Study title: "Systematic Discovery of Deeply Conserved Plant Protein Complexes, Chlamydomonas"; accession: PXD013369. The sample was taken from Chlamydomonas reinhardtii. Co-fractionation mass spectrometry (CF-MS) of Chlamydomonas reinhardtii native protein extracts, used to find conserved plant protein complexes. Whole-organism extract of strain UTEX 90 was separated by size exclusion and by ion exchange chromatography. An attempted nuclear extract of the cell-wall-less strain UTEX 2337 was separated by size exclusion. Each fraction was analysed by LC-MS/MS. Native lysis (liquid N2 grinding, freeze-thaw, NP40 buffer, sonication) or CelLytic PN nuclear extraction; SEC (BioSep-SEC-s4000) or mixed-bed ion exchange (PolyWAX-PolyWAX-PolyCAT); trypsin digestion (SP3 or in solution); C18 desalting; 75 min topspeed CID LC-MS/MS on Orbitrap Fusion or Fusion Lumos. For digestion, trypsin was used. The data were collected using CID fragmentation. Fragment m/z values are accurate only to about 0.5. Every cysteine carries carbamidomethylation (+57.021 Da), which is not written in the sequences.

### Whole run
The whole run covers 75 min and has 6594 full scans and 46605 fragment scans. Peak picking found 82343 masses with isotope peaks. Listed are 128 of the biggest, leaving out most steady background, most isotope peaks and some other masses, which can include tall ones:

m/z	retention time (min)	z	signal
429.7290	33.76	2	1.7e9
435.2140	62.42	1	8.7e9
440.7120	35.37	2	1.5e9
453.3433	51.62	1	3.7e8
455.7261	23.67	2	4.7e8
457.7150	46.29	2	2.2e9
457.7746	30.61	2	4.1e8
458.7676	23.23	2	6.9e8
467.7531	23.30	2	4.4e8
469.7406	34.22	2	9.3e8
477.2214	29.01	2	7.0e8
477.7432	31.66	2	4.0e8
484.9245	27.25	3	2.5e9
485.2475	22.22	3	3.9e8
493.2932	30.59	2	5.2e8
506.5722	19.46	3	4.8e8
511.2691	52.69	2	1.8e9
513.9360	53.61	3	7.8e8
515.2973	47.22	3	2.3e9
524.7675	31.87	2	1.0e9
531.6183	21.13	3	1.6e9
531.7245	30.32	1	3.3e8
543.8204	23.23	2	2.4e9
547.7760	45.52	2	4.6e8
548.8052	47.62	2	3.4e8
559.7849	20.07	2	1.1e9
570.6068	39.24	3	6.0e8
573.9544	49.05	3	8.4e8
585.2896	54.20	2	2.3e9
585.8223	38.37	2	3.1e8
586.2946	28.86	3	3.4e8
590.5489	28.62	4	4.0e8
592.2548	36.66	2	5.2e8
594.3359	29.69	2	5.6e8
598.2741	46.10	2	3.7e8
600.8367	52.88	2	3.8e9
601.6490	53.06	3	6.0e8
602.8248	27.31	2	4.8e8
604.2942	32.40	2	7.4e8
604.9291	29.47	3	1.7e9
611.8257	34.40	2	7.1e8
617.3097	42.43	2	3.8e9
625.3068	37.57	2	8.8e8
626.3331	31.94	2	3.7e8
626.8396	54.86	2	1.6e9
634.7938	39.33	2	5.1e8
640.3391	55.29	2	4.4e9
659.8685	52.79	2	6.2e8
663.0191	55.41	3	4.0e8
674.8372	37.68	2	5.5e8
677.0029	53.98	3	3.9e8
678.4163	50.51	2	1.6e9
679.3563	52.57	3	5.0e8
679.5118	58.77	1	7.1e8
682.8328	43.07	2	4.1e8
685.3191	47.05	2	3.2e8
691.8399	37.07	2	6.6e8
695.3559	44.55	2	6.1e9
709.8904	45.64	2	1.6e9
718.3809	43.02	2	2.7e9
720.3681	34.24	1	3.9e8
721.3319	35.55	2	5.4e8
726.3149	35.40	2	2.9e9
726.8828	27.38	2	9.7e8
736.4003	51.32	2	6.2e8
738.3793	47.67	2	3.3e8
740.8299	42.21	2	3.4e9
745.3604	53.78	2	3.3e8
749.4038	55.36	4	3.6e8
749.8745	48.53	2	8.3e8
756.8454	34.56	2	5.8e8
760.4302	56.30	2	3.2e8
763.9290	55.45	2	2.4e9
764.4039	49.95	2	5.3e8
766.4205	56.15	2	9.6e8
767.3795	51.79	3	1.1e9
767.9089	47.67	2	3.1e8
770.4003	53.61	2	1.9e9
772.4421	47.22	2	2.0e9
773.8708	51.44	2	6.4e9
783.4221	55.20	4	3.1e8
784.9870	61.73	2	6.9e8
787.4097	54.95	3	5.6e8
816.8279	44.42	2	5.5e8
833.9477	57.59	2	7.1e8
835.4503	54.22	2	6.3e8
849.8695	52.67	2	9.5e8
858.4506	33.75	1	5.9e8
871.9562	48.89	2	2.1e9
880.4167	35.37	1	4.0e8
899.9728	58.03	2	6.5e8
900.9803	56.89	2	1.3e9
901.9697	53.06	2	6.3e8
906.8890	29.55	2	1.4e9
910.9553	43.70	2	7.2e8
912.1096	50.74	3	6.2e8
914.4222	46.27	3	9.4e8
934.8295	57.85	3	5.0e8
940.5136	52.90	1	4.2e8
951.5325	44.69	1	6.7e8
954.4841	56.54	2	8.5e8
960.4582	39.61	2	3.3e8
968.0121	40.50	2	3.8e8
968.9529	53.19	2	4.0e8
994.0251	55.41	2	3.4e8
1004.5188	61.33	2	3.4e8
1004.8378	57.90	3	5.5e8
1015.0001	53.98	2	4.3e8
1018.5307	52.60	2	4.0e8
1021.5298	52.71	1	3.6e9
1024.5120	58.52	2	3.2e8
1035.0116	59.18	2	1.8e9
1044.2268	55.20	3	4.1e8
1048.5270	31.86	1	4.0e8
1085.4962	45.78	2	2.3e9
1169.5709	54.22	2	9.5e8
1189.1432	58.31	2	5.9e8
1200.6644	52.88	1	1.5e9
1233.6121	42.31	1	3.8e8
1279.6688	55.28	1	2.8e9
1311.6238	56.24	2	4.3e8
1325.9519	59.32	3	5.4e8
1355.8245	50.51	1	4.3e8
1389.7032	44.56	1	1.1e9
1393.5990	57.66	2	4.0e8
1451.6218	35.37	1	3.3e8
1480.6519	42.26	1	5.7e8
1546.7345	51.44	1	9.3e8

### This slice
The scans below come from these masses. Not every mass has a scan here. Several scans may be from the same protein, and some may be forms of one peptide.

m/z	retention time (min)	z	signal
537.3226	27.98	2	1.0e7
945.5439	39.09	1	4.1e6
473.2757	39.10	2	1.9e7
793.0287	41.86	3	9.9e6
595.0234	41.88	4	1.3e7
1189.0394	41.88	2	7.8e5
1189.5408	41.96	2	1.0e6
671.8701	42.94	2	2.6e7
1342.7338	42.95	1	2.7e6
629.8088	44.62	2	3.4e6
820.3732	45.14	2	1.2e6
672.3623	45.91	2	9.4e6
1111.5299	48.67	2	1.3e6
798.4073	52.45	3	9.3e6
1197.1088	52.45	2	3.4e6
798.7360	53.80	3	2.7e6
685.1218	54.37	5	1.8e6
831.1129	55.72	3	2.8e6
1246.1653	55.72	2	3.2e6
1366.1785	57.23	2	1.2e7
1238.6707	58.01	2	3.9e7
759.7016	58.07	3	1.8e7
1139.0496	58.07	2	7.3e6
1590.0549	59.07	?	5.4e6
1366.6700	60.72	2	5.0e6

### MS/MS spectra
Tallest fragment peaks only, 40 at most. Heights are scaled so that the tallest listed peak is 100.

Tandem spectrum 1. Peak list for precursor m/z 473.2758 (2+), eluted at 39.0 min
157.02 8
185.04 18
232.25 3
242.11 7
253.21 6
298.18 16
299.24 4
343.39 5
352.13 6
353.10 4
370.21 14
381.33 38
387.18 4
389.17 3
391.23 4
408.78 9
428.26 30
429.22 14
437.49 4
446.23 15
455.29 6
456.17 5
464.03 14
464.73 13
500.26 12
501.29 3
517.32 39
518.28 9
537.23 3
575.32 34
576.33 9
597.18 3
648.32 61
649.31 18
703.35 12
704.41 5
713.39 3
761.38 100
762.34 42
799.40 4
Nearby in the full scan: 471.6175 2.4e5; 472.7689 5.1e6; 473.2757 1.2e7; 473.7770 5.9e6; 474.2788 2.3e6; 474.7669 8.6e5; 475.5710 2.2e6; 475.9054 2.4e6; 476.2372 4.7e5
Potential peptides: {"ALIMAGLEK": "very high"}
Protein: 3-oxoacyl-[acyl-carrier-protein] synthase (CHLRE_11g467723v5, A0A2K3D7U3)
Assigned peaks: y(3) = 389.17 | y(4) = 446.23 | y(5) = 517.32 | y(6) = 648.32 | y(7) = 761.38 | y(7)^2+ = 381.33 | b(2) = 185.04 | b(3) = 298.18 | b(5) = 500.26 | b(8) = 799.40 | y(4)-H2O = 428.26 | a(2) = 157.02 | prec-H2O^2+ = 464.03 | b(5) isotope = 501.29 | y(5) isotope = 518.28 | y(6) isotope = 649.31 | y(7) isotope = 762.34

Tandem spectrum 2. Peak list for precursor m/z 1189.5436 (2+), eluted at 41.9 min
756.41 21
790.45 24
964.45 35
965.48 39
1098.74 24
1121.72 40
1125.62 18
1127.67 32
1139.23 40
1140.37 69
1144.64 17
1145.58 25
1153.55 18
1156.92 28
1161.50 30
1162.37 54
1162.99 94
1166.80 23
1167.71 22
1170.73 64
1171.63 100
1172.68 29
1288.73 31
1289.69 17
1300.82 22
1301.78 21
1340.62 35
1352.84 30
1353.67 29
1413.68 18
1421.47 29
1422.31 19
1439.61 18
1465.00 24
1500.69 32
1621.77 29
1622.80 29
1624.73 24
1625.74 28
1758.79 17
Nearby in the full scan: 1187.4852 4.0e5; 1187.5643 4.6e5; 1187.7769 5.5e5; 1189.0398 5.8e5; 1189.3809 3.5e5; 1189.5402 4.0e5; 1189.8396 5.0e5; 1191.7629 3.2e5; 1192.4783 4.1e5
Potential peptides: {"IYAEYLGGAVTCDAHHMTDPR picked at isotope +1": "high"}
Protein: 3-oxoacyl-[acyl-carrier-protein] synthase (CHLRE_11g467723v5, A0A2K3D7U3)
Assigned peaks: y(6) = 756.41 | y(8) = 964.45 | y(11) = 1340.62 | y(12) = 1439.61 | y(15) = 1624.73 | b(13) = 1413.68 | b(15) = 1621.77 | b(16) = 1758.79 | b(15) isotope = 1622.80 | y(15) isotope = 1625.74

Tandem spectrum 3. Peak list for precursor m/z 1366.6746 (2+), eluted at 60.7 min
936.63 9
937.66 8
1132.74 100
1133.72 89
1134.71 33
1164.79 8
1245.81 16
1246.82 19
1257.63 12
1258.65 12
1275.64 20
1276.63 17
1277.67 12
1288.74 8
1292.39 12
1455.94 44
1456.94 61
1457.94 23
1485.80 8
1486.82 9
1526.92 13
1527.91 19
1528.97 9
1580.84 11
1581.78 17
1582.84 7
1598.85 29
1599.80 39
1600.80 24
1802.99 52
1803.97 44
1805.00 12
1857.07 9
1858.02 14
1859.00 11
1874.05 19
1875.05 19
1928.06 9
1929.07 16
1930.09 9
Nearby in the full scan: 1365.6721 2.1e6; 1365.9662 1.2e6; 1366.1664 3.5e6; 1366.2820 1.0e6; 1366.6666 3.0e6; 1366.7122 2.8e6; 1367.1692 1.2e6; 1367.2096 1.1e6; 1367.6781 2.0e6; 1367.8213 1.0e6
Potential peptides: {"N(deam)GDADVMVAGGSEAPIIPVGLGGFVACR picked at isotope +2": "high"}
Protein: 3-oxoacyl-[acyl-carrier-protein] synthase (CHLRE_11g467723v5, A0A2K3D7U3)
Assigned peaks: y(9) = 936.63 | y(11) = 1132.74 | y(12) = 1245.81 | y(14) = 1455.94 | y(15) = 1526.92 | y(19) = 1857.07 | y(20) = 1928.06 | b(14) = 1275.64 | b(16) = 1485.80 | b(17) = 1598.85 | b(14)-H2O = 1257.63 | b(17)-H2O = 1580.84 | b(17)-NH3 = 1581.78 | y(11) isotope = 1133.72 | b(14)-H2O isotope = 1258.65 | b(14) isotope = 1276.63 | b(16) isotope = 1486.82 | b(17)-NH3 isotope = 1582.84

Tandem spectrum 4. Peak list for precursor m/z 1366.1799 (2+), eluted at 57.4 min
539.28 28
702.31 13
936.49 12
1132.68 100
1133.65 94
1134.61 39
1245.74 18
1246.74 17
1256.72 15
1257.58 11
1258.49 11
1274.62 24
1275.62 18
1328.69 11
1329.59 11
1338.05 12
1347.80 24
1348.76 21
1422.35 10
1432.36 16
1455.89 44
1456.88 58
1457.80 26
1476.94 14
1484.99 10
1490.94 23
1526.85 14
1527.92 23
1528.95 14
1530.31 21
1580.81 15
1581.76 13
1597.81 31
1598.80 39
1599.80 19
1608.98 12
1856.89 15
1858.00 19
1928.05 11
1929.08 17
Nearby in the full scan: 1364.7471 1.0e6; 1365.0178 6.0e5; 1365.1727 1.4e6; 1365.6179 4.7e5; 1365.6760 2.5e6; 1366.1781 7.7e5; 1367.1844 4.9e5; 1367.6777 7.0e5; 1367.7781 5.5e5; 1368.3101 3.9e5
Potential peptides: {"NGDADVMVAGGSEAPIIPVGLGGFVACR picked at isotope +2": "moderate", "N(deam)GDADVMVAGGSEAPIIPVGLGGFVACR picked at isotope +1": "very low"}
Protein: 3-oxoacyl-[acyl-carrier-protein] synthase (CHLRE_11g467723v5, A0A2K3D7U3)
Assigned peaks for the leading candidate: y(9) = 936.49 | y(11) = 1132.68 | y(12) = 1245.74 | y(14) = 1455.89 | y(15) = 1526.85 | y(19) = 1856.89 | y(20) = 1928.05 | b(14) = 1274.62 | b(17) = 1597.81 | b(17)-NH3 = 1580.81 | y(12) isotope = 1246.74 | b(14) isotope = 1275.62 | b(17)-NH3 isotope = 1581.76 | y(19) isotope = 1858.00

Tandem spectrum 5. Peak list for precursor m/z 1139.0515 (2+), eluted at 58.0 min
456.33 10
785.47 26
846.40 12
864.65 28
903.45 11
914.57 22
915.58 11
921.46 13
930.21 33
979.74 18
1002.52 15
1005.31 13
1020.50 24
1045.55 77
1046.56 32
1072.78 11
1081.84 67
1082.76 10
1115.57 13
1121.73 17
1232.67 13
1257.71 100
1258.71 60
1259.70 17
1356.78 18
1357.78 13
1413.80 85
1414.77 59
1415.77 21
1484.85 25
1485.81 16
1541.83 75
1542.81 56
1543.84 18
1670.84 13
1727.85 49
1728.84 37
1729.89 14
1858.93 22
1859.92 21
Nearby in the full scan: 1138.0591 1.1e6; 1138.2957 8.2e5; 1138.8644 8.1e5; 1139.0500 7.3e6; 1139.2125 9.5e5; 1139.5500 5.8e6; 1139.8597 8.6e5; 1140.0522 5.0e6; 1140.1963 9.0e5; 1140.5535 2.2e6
Potential peptides: {"DGFVMGEGAGVLVMESLEHATK": "very high"}
Protein: 3-oxoacyl-[acyl-carrier-protein] synthase (CHLRE_11g467723v5, A0A2K3D7U3)
Assigned peaks: y(4) = 456.33 | y(7) = 785.47 | y(8) = 914.57 | y(9) = 1045.55 | y(11) = 1257.71 | y(12) = 1356.78 | y(13) = 1413.80 | y(14) = 1484.85 | y(15) = 1541.83 | y(16) = 1670.84 | y(17) = 1727.85 | y(17)^2+ = 864.65 | y(18) = 1858.93 | y(18)^2+ = 930.21 | y(19)^2+ = 979.74 | y(21)^2+ = 1081.84 | b(10) = 921.46 | b(11) = 1020.50 | b(13) = 1232.67 | y(21)-H2O^2+ = 1072.78 | b(9)-H2O = 846.40 | b(10)-H2O = 903.45 | b(11)-H2O = 1002.52 | b(12)-H2O = 1115.57 | y(8) isotope = 915.58 | y(9) isotope = 1046.56 | y(11) isotope = 1258.71 | y(12) isotope = 1357.78 | y(13) isotope = 1414.77 | y(14) isotope = 1485.81 | y(15) isotope = 1542.81 | y(17) isotope = 1728.84 | y(18) isotope = 1859.92

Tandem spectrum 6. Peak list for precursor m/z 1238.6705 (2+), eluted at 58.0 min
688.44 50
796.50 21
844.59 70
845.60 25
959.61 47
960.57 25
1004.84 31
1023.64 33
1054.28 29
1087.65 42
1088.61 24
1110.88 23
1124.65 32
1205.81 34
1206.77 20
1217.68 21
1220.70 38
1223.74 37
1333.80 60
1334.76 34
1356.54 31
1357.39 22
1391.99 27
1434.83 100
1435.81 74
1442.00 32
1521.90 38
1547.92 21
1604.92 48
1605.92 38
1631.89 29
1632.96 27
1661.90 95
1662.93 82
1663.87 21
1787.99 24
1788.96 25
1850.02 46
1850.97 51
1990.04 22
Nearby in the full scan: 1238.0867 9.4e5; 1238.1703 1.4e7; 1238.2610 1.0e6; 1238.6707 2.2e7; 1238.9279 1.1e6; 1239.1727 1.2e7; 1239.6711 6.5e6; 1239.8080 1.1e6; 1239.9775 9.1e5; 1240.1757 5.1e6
Potential peptides: {"VGVLVGTGMGGLTVFQDGVSNLVQK picked at isotope +1": "very high"}
Protein: 3-oxoacyl-[acyl-carrier-protein] synthase (CHLRE_11g467723v5, A0A2K3D7U3)
Assigned peaks: y(6) = 688.44 | y(8) = 844.59 | y(9) = 959.61 | y(10) = 1087.65 | y(12) = 1333.80 | y(13) = 1434.83 | y(14) = 1547.92 | y(15) = 1604.92 | y(16) = 1661.90 | y(18) = 1850.02 | y(20)^2+ = 1004.84 | y(21)^2+ = 1054.28 | y(22)^2+ = 1110.88 | b(17) = 1631.89 | b(19) = 1787.99 | y(11)-NH3 = 1217.68 | y(20)-H2O = 1990.04 | b(9)-H2O = 796.50 | b(12)-H2O = 1023.64 | b(13)-H2O = 1124.65 | b(14)-H2O = 1223.74 | y(8) isotope = 845.60 | y(9) isotope = 960.57 | y(10) isotope = 1088.61 | y(12) isotope = 1334.76 | y(13) isotope = 1435.81 | y(15) isotope = 1605.92 | b(17) isotope = 1632.96 | y(16) isotope = 1662.93 | b(19) isotope = 1788.96 | y(18) isotope = 1850.97

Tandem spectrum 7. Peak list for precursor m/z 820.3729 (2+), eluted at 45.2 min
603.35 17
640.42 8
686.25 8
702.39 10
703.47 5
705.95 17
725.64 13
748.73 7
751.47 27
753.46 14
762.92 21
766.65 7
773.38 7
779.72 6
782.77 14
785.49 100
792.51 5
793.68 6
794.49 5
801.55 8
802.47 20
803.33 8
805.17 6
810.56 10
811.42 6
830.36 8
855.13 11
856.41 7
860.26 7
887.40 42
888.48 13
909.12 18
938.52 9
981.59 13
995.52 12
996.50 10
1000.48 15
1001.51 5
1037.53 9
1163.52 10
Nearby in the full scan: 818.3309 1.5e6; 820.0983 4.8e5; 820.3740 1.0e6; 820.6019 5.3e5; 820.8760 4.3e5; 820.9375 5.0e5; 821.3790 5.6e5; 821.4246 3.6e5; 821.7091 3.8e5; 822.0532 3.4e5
Potential peptides: {"IYAEYLGGAVTCDAH": "very high"}
Protein: 3-oxoacyl-[acyl-carrier-protein] synthase (CHLRE_11g467723v5, A0A2K3D7U3)
Assigned peaks: y(5) = 603.35 | y(6) = 702.39 | y(7) = 773.38 | y(8) = 830.36 | y(9) = 887.40 | y(10) = 1000.48 | y(11) = 1163.52 | b(5) = 640.42 | b(6) = 753.46 | b(7) = 810.56 | b(9) = 938.52 | b(10) = 1037.53 | b(7)-H2O = 792.51 | y(6) isotope = 703.47 | y(9) isotope = 888.48 | y(10) isotope = 1001.51

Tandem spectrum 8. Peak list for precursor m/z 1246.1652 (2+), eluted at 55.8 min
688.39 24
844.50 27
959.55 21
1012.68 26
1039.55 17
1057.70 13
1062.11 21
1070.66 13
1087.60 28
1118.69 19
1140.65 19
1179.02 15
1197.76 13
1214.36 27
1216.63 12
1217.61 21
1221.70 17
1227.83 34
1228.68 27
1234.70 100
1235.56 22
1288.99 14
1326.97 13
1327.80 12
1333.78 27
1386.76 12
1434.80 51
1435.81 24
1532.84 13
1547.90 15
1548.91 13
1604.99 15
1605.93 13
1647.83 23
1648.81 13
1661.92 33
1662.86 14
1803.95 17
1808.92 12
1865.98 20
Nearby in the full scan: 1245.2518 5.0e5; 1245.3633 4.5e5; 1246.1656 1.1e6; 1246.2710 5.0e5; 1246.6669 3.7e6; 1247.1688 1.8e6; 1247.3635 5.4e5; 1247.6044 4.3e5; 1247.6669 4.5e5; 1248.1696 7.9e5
Potential peptides: {"VGVLVGTGM(ox)GGLTVFQDGVSNLVQK": "very high"}
Protein: 3-oxoacyl-[acyl-carrier-protein] synthase (CHLRE_11g467723v5, A0A2K3D7U3)
Assigned peaks: y(6) = 688.39 | y(8) = 844.50 | y(9) = 959.55 | y(10) = 1087.60 | y(11) = 1234.70 | y(12) = 1333.78 | y(13) = 1434.80 | y(14) = 1547.90 | y(15) = 1604.99 | y(16) = 1661.92 | y(17) = 1808.92 | y(18) = 1865.98 | y(20)^2+ = 1012.68 | y(21)^2+ = 1062.11 | y(22)^2+ = 1118.69 | b(12) = 1057.70 | b(16) = 1532.84 | b(17) = 1647.83 | b(19) = 1803.95 | y(10)-NH3 = 1070.66 | y(11)-H2O = 1216.63 | y(11)-NH3 = 1217.61 | b(12)-H2O = 1039.55 | b(13)-H2O = 1140.65 | b(15)-H2O = 1386.76 | y(11) isotope = 1235.56 | y(13) isotope = 1435.81 | y(14) isotope = 1548.91 | y(15) isotope = 1605.93 | b(17) isotope = 1648.81 | y(16) isotope = 1662.86

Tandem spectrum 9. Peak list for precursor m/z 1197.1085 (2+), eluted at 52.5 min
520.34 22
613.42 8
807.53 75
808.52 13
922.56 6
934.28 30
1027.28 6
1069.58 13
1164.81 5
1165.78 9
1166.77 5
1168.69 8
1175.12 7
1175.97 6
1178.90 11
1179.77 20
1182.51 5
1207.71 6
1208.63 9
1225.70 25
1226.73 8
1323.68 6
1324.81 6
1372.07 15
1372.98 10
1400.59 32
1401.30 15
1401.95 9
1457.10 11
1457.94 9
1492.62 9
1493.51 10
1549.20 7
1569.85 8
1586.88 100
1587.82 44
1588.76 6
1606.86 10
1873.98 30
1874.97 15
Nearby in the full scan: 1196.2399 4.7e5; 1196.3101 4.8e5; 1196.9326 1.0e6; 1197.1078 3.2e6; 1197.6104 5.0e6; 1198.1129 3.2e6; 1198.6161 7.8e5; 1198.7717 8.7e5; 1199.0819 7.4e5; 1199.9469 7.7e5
Potential peptides: {"LLNGESGVGLIDRFDASEFPTR": "high"}
Protein: 3-oxoacyl-[acyl-carrier-protein] synthase (CHLRE_11g467723v5, A0A2K3D7U3)
Assigned peaks: y(4) = 520.34 | y(7) = 807.53 | y(9) = 1069.58 | y(10) = 1225.70 | y(17)^2+ = 934.28 | y(19)^2+ = 1027.28 | b(12) = 1168.69 | b(13) = 1324.81 | b(15) = 1586.88 | b(18) = 1873.98 | y(10)-H2O = 1207.71 | y(10)-NH3 = 1208.63 | y(11)-NH3 = 1323.68 | y(14)-NH3 = 1606.86 | b(15)-NH3 = 1569.85 | y(7) isotope = 808.52 | y(10) isotope = 1226.73 | b(15) isotope = 1587.82 | b(18) isotope = 1874.97

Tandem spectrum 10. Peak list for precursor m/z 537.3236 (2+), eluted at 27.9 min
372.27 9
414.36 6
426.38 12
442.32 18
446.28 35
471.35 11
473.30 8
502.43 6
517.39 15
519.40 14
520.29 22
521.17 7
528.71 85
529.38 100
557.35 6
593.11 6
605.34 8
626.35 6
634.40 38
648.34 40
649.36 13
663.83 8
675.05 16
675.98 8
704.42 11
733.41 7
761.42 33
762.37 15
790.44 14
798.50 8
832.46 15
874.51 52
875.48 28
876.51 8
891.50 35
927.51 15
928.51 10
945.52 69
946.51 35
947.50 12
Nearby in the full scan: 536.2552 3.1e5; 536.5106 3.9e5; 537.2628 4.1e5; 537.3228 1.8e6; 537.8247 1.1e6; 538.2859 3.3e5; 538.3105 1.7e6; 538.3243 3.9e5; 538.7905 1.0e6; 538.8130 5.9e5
Relative to scan 1, this peptide measures about 128.10 Da heavier. The peaks in common include scan 1's y(4), y(5), y(6) and y(7). Shifted by that mass: scan 1's b(3) to 426.38 (b(4) here), b(8) to 927.51 (b(9) here).
Potential peptides: {"KALIMAGLEK": "very high"}
Protein: 3-oxoacyl-[acyl-carrier-protein] synthase (CHLRE_11g467723v5, A0A2K3D7U3)
Assigned peaks: y(4) = 446.28 | y(5) = 517.39 | y(6) = 648.34 | y(7) = 761.42 | y(8) = 874.51 | y(9) = 945.52 | y(9)^2+ = 473.30 | b(4) = 426.38 | b(5) = 557.35 | b(8) = 798.50 | b(9) = 927.51 | y(3)-NH3 or y(7)-H2O^2+ = 372.27 | prec-H2O^2+ = 528.71 | y(6) isotope = 649.36 | y(7) isotope = 762.37 | y(8) isotope = 875.48 | y(9) isotope = 946.51

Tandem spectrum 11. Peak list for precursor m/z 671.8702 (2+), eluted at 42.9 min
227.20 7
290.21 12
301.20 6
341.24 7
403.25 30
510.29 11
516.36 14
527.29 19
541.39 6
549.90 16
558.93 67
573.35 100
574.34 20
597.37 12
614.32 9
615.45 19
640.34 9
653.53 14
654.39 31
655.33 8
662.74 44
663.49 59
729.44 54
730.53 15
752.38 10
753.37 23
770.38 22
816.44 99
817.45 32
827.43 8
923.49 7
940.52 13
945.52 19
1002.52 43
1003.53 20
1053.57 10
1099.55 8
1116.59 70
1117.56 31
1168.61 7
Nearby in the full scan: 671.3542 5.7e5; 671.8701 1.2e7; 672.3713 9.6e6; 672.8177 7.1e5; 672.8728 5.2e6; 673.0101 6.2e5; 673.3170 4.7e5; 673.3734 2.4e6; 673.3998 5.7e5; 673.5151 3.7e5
Potential peptides: {"LLNGESGVGLIDR": "very high"}
Protein: 3-oxoacyl-[acyl-carrier-protein] synthase (CHLRE_11g467723v5, A0A2K3D7U3)
Assigned peaks: y(2) = 290.21 | y(3) = 403.25 | y(4) = 516.36 | y(5) = 573.35 | y(7) = 729.44 | y(8) = 816.44 | y(9) = 945.52 | y(10) = 1002.52 | y(11) = 1116.59 | y(11)^2+ = 558.93 | y(12)^2+ = 615.45 | b(2) = 227.20 | b(3) = 341.24 | b(5) = 527.29 | b(6) = 614.32 | b(8) = 770.38 | b(9) = 827.43 | b(10) = 940.52 | b(11) = 1053.57 | b(12) = 1168.61 | y(11)-NH3 = 1099.55 | y(11)-H2O^2+ = 549.90 | b(5)-NH3 = 510.29 | b(6)-NH3 = 597.37 | b(8)-H2O = 752.38 | b(8)-NH3 = 753.37 | b(10)-NH3 = 923.49 | prec-H2O^2+ = 662.74 | y(5) isotope = 574.34 | y(7) isotope = 730.53 | y(8) isotope = 817.45 | y(10) isotope = 1003.53 | y(11) isotope = 1117.56

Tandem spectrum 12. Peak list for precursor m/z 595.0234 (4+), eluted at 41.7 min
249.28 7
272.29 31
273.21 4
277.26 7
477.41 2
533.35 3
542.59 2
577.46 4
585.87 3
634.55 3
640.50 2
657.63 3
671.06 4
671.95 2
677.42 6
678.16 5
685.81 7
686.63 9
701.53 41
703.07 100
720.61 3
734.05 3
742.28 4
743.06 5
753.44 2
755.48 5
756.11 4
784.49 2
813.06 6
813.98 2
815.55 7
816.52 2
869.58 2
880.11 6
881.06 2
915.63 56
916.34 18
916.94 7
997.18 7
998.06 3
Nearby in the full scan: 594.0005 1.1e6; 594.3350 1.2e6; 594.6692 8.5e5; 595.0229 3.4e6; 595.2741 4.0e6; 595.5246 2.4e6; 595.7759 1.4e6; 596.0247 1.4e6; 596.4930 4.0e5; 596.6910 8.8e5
Potential peptides: {"IYAEYLGGAVTCDAHHMTDPR": "very high"}
Protein: 3-oxoacyl-[acyl-carrier-protein] synthase (CHLRE_11g467723v5, A0A2K3D7U3)
Assigned peaks: y(2) = 272.29 | y(11)^2+ = 671.06 | y(12)^2+ = 720.61 | y(13)^2+ = 756.11 | y(15)^2+ = 813.06 | b(2) = 277.26 | b(4) = 477.41 | b(6) = 753.44 | b(14)^2+ = 743.06 | b(16)^2+ = 880.11 | b(19)^3+ = 703.07 | b(14)-H2O^2+ = 734.05 | a(2) = 249.28

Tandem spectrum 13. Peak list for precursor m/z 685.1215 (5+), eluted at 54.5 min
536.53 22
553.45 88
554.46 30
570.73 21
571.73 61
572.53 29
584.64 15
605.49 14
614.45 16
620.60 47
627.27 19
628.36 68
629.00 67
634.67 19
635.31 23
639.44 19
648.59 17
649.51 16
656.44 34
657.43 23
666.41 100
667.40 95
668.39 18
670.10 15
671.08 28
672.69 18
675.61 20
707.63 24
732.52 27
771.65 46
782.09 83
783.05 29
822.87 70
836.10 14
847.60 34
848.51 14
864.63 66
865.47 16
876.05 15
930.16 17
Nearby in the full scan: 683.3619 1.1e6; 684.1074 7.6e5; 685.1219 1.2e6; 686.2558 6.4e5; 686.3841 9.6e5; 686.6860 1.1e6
Potential peptides: {"ASRPWDCDRDGFVMGEGAGVLVMESLEHATK picked at isotope +1": "moderate"}
Protein: 3-oxoacyl-[acyl-carrier-protein] synthase (CHLRE_11g467723v5, A0A2K3D7U3), if the peptide is right
Assigned peaks: y(15)^2+ = 771.65 | y(16)^2+ = 836.10 | y(17)^2+ = 864.63 | y(18)^2+ = 930.16 | y(18)^3+ = 620.60 | b(12)^2+ = 732.52 | b(13)^2+ = 782.09 | b(14)^2+ = 847.60 | b(15)^2+ = 876.05

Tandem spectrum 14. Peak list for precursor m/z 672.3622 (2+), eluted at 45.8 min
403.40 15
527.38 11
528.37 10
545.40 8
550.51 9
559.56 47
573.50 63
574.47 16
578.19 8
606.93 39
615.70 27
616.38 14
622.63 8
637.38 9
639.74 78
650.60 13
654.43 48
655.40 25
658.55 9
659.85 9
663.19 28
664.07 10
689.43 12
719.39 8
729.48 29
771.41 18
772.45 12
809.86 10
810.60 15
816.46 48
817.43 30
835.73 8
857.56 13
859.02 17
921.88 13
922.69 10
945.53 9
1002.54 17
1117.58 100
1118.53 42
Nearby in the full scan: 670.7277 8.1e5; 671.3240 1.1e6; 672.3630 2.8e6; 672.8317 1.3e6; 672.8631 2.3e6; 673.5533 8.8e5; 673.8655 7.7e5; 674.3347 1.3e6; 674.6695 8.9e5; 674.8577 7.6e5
Compared with scan 11, this peptide measures about 0.98 Da heavier. Recurring here: that scan's y(3), y(5), y(7), y(8), y(9) and y(10).
Potential peptides: {"LLN(deam)GESGVGLIDR": "very high"}
Protein: 3-oxoacyl-[acyl-carrier-protein] synthase (CHLRE_11g467723v5, A0A2K3D7U3)
Assigned peaks: y(3) = 403.40 | y(5) = 573.50 | y(7) = 729.48 | y(8) = 816.46 | y(9) = 945.53 | y(10) = 1002.54 | y(11) = 1117.58 | y(11)^2+ = 559.56 | b(8) = 771.41 | b(7)-H2O or y(6)-H2O = 654.43 | y(5) isotope = 574.47 | y(8) isotope = 817.43 | y(11) isotope = 1118.53

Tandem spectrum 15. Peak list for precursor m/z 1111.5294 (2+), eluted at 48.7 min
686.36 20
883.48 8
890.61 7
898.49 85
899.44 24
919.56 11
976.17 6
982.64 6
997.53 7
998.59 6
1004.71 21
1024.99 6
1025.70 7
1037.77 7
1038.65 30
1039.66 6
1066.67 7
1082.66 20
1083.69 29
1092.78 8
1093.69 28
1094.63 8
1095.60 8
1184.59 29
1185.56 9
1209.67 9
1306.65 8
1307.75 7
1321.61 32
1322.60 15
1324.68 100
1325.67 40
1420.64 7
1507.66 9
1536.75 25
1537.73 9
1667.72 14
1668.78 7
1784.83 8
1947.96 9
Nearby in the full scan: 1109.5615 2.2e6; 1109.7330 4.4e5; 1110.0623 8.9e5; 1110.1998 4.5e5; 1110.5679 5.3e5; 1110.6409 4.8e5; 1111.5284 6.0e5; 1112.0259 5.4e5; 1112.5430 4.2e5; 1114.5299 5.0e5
Potential peptides: {"ITGIGICSVHGNDPDTFYQK": "very high"}
Protein: 3-oxoacyl-[acyl-carrier-protein] synthase (CHLRE_11g467723v5, A0A2K3D7U3)
Assigned peaks: y(5) = 686.36 | y(7) = 898.49 | y(10) = 1184.59 | y(11) = 1321.61 | y(12) = 1420.64 | y(13) = 1507.66 | y(14) = 1667.72 | y(16)^2+ = 919.56 | y(17)^2+ = 976.17 | y(18)^2+ = 1004.71 | b(11) = 1095.60 | b(12) = 1209.67 | b(13) = 1324.68 | b(15) = 1536.75 | b(17) = 1784.83 | b(18) = 1947.96 | b(9)-H2O = 883.48 | b(13)-H2O = 1306.65 | b(10) or b(19)^2+ = 1038.65 | y(7) isotope = 899.44 | y(10) isotope = 1185.56 | y(11) isotope = 1322.60 | b(13) isotope = 1325.67 | b(15) isotope = 1537.73 | y(14) isotope = 1668.78

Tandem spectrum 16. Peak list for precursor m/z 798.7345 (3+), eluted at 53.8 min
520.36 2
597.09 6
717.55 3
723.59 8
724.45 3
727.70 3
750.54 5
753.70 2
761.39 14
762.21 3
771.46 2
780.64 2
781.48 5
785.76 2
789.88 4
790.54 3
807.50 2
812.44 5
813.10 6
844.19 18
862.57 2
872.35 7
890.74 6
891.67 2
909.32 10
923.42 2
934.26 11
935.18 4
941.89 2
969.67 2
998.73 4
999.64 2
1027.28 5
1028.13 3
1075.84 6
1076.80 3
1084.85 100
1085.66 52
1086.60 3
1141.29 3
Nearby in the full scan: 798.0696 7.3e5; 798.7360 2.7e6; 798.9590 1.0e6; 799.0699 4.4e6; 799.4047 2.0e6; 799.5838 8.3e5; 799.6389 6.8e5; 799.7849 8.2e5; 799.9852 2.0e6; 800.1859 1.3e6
Against scan 9, the neutral mass is about 0.98 Da heavier. Recurring here: that scan's y(4), y(7), y(17)^2+ and y(19)^2+.
Potential peptides: {"LLN(deam)GESGVGLIDRFDASEFPTR": "low"}
Protein: 3-oxoacyl-[acyl-carrier-protein] synthase (CHLRE_11g467723v5, A0A2K3D7U3), if the peptide is right
Assigned peaks: y(4) = 520.36 | y(7) = 807.50 | y(14)^2+ = 812.44 | y(16)^2+ = 890.74 | y(17)^2+ = 934.26 | y(18)^2+ = 998.73 | y(19)^2+ = 1027.28 | y(20)^2+ = 1084.85 | y(20)^3+ = 723.59 | y(21)^2+ = 1141.29 | y(21)^3+ = 761.39 | b(8) = 771.46 | b(10)-H2O = 923.42

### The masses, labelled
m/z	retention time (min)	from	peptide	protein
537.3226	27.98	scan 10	KALIMAGLEK	3-oxoacyl-[acyl-carrier-protein] synthase (A0A2K3D7U3)
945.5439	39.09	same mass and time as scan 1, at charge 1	ALIMAGLEK	3-oxoacyl-[acyl-carrier-protein] synthase (A0A2K3D7U3)
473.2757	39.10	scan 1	ALIMAGLEK	3-oxoacyl-[acyl-carrier-protein] synthase (A0A2K3D7U3)
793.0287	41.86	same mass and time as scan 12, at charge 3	IYAEYLGGAVTCDAHHMTDPR	3-oxoacyl-[acyl-carrier-protein] synthase (A0A2K3D7U3)
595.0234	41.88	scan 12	IYAEYLGGAVTCDAHHMTDPR	3-oxoacyl-[acyl-carrier-protein] synthase (A0A2K3D7U3)
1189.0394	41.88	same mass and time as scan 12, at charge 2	IYAEYLGGAVTCDAHHMTDPR	3-oxoacyl-[acyl-carrier-protein] synthase (A0A2K3D7U3)
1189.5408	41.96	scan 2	IYAEYLGGAVTCDAHHMTDPR picked at isotope +1	3-oxoacyl-[acyl-carrier-protein] synthase (A0A2K3D7U3)
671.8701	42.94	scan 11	LLNGESGVGLIDR	3-oxoacyl-[acyl-carrier-protein] synthase (A0A2K3D7U3)
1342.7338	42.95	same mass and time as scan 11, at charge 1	LLNGESGVGLIDR	3-oxoacyl-[acyl-carrier-protein] synthase (A0A2K3D7U3)
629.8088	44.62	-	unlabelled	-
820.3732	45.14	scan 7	IYAEYLGGAVTCDAH	3-oxoacyl-[acyl-carrier-protein] synthase (A0A2K3D7U3)
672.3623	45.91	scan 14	LLN(deam)GESGVGLIDR	3-oxoacyl-[acyl-carrier-protein] synthase (A0A2K3D7U3)
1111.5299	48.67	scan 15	ITGIGICSVHGNDPDTFYQK	3-oxoacyl-[acyl-carrier-protein] synthase (A0A2K3D7U3)
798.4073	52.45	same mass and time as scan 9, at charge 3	LLNGESGVGLIDRFDASEFPTR	3-oxoacyl-[acyl-carrier-protein] synthase (A0A2K3D7U3)
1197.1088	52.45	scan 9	LLNGESGVGLIDRFDASEFPTR	3-oxoacyl-[acyl-carrier-protein] synthase (A0A2K3D7U3)
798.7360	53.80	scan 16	LLN(deam)GESGVGLIDRFDASEFPTR (uncertain)	3-oxoacyl-[acyl-carrier-protein] synthase (A0A2K3D7U3), if the peptide is right
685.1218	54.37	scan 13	ASRPWDCDRDGFVMGEGAGVLVMESLEHATK picked at isotope +1 (uncertain)	3-oxoacyl-[acyl-carrier-protein] synthase (A0A2K3D7U3), if the peptide is right
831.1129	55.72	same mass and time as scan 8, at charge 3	VGVLVGTGM(ox)GGLTVFQDGVSNLVQK	3-oxoacyl-[acyl-carrier-protein] synthase (A0A2K3D7U3)
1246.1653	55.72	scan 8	VGVLVGTGM(ox)GGLTVFQDGVSNLVQK	3-oxoacyl-[acyl-carrier-protein] synthase (A0A2K3D7U3)
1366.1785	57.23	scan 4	NGDADVMVAGGSEAPIIPVGLGGFVACR picked at isotope +2 (uncertain)	3-oxoacyl-[acyl-carrier-protein] synthase (A0A2K3D7U3)
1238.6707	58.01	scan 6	VGVLVGTGMGGLTVFQDGVSNLVQK picked at isotope +1	3-oxoacyl-[acyl-carrier-protein] synthase (A0A2K3D7U3)
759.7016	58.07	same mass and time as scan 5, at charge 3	DGFVMGEGAGVLVMESLEHATK	3-oxoacyl-[acyl-carrier-protein] synthase (A0A2K3D7U3)
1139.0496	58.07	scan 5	DGFVMGEGAGVLVMESLEHATK	3-oxoacyl-[acyl-carrier-protein] synthase (A0A2K3D7U3)
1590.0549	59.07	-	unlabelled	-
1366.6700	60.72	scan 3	N(deam)GDADVMVAGGSEAPIIPVGLGGFVACR picked at isotope +2	3-oxoacyl-[acyl-carrier-protein] synthase (A0A2K3D7U3)

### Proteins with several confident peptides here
- Scans 1, 2, 3, 4, 5, 6, 7, 8, 9, 10, 11, 12, 14 and 15: 10 peptides of 3-oxoacyl-[acyl-carrier-protein] synthase (CHLRE_11g467723v5, A0A2K3D7U3). These scans cover residues 41-82, 117-126, 141-165, 220-247, 268-289 and 294-314 of its 454 residues. Scans 13 and 16 may belong here too.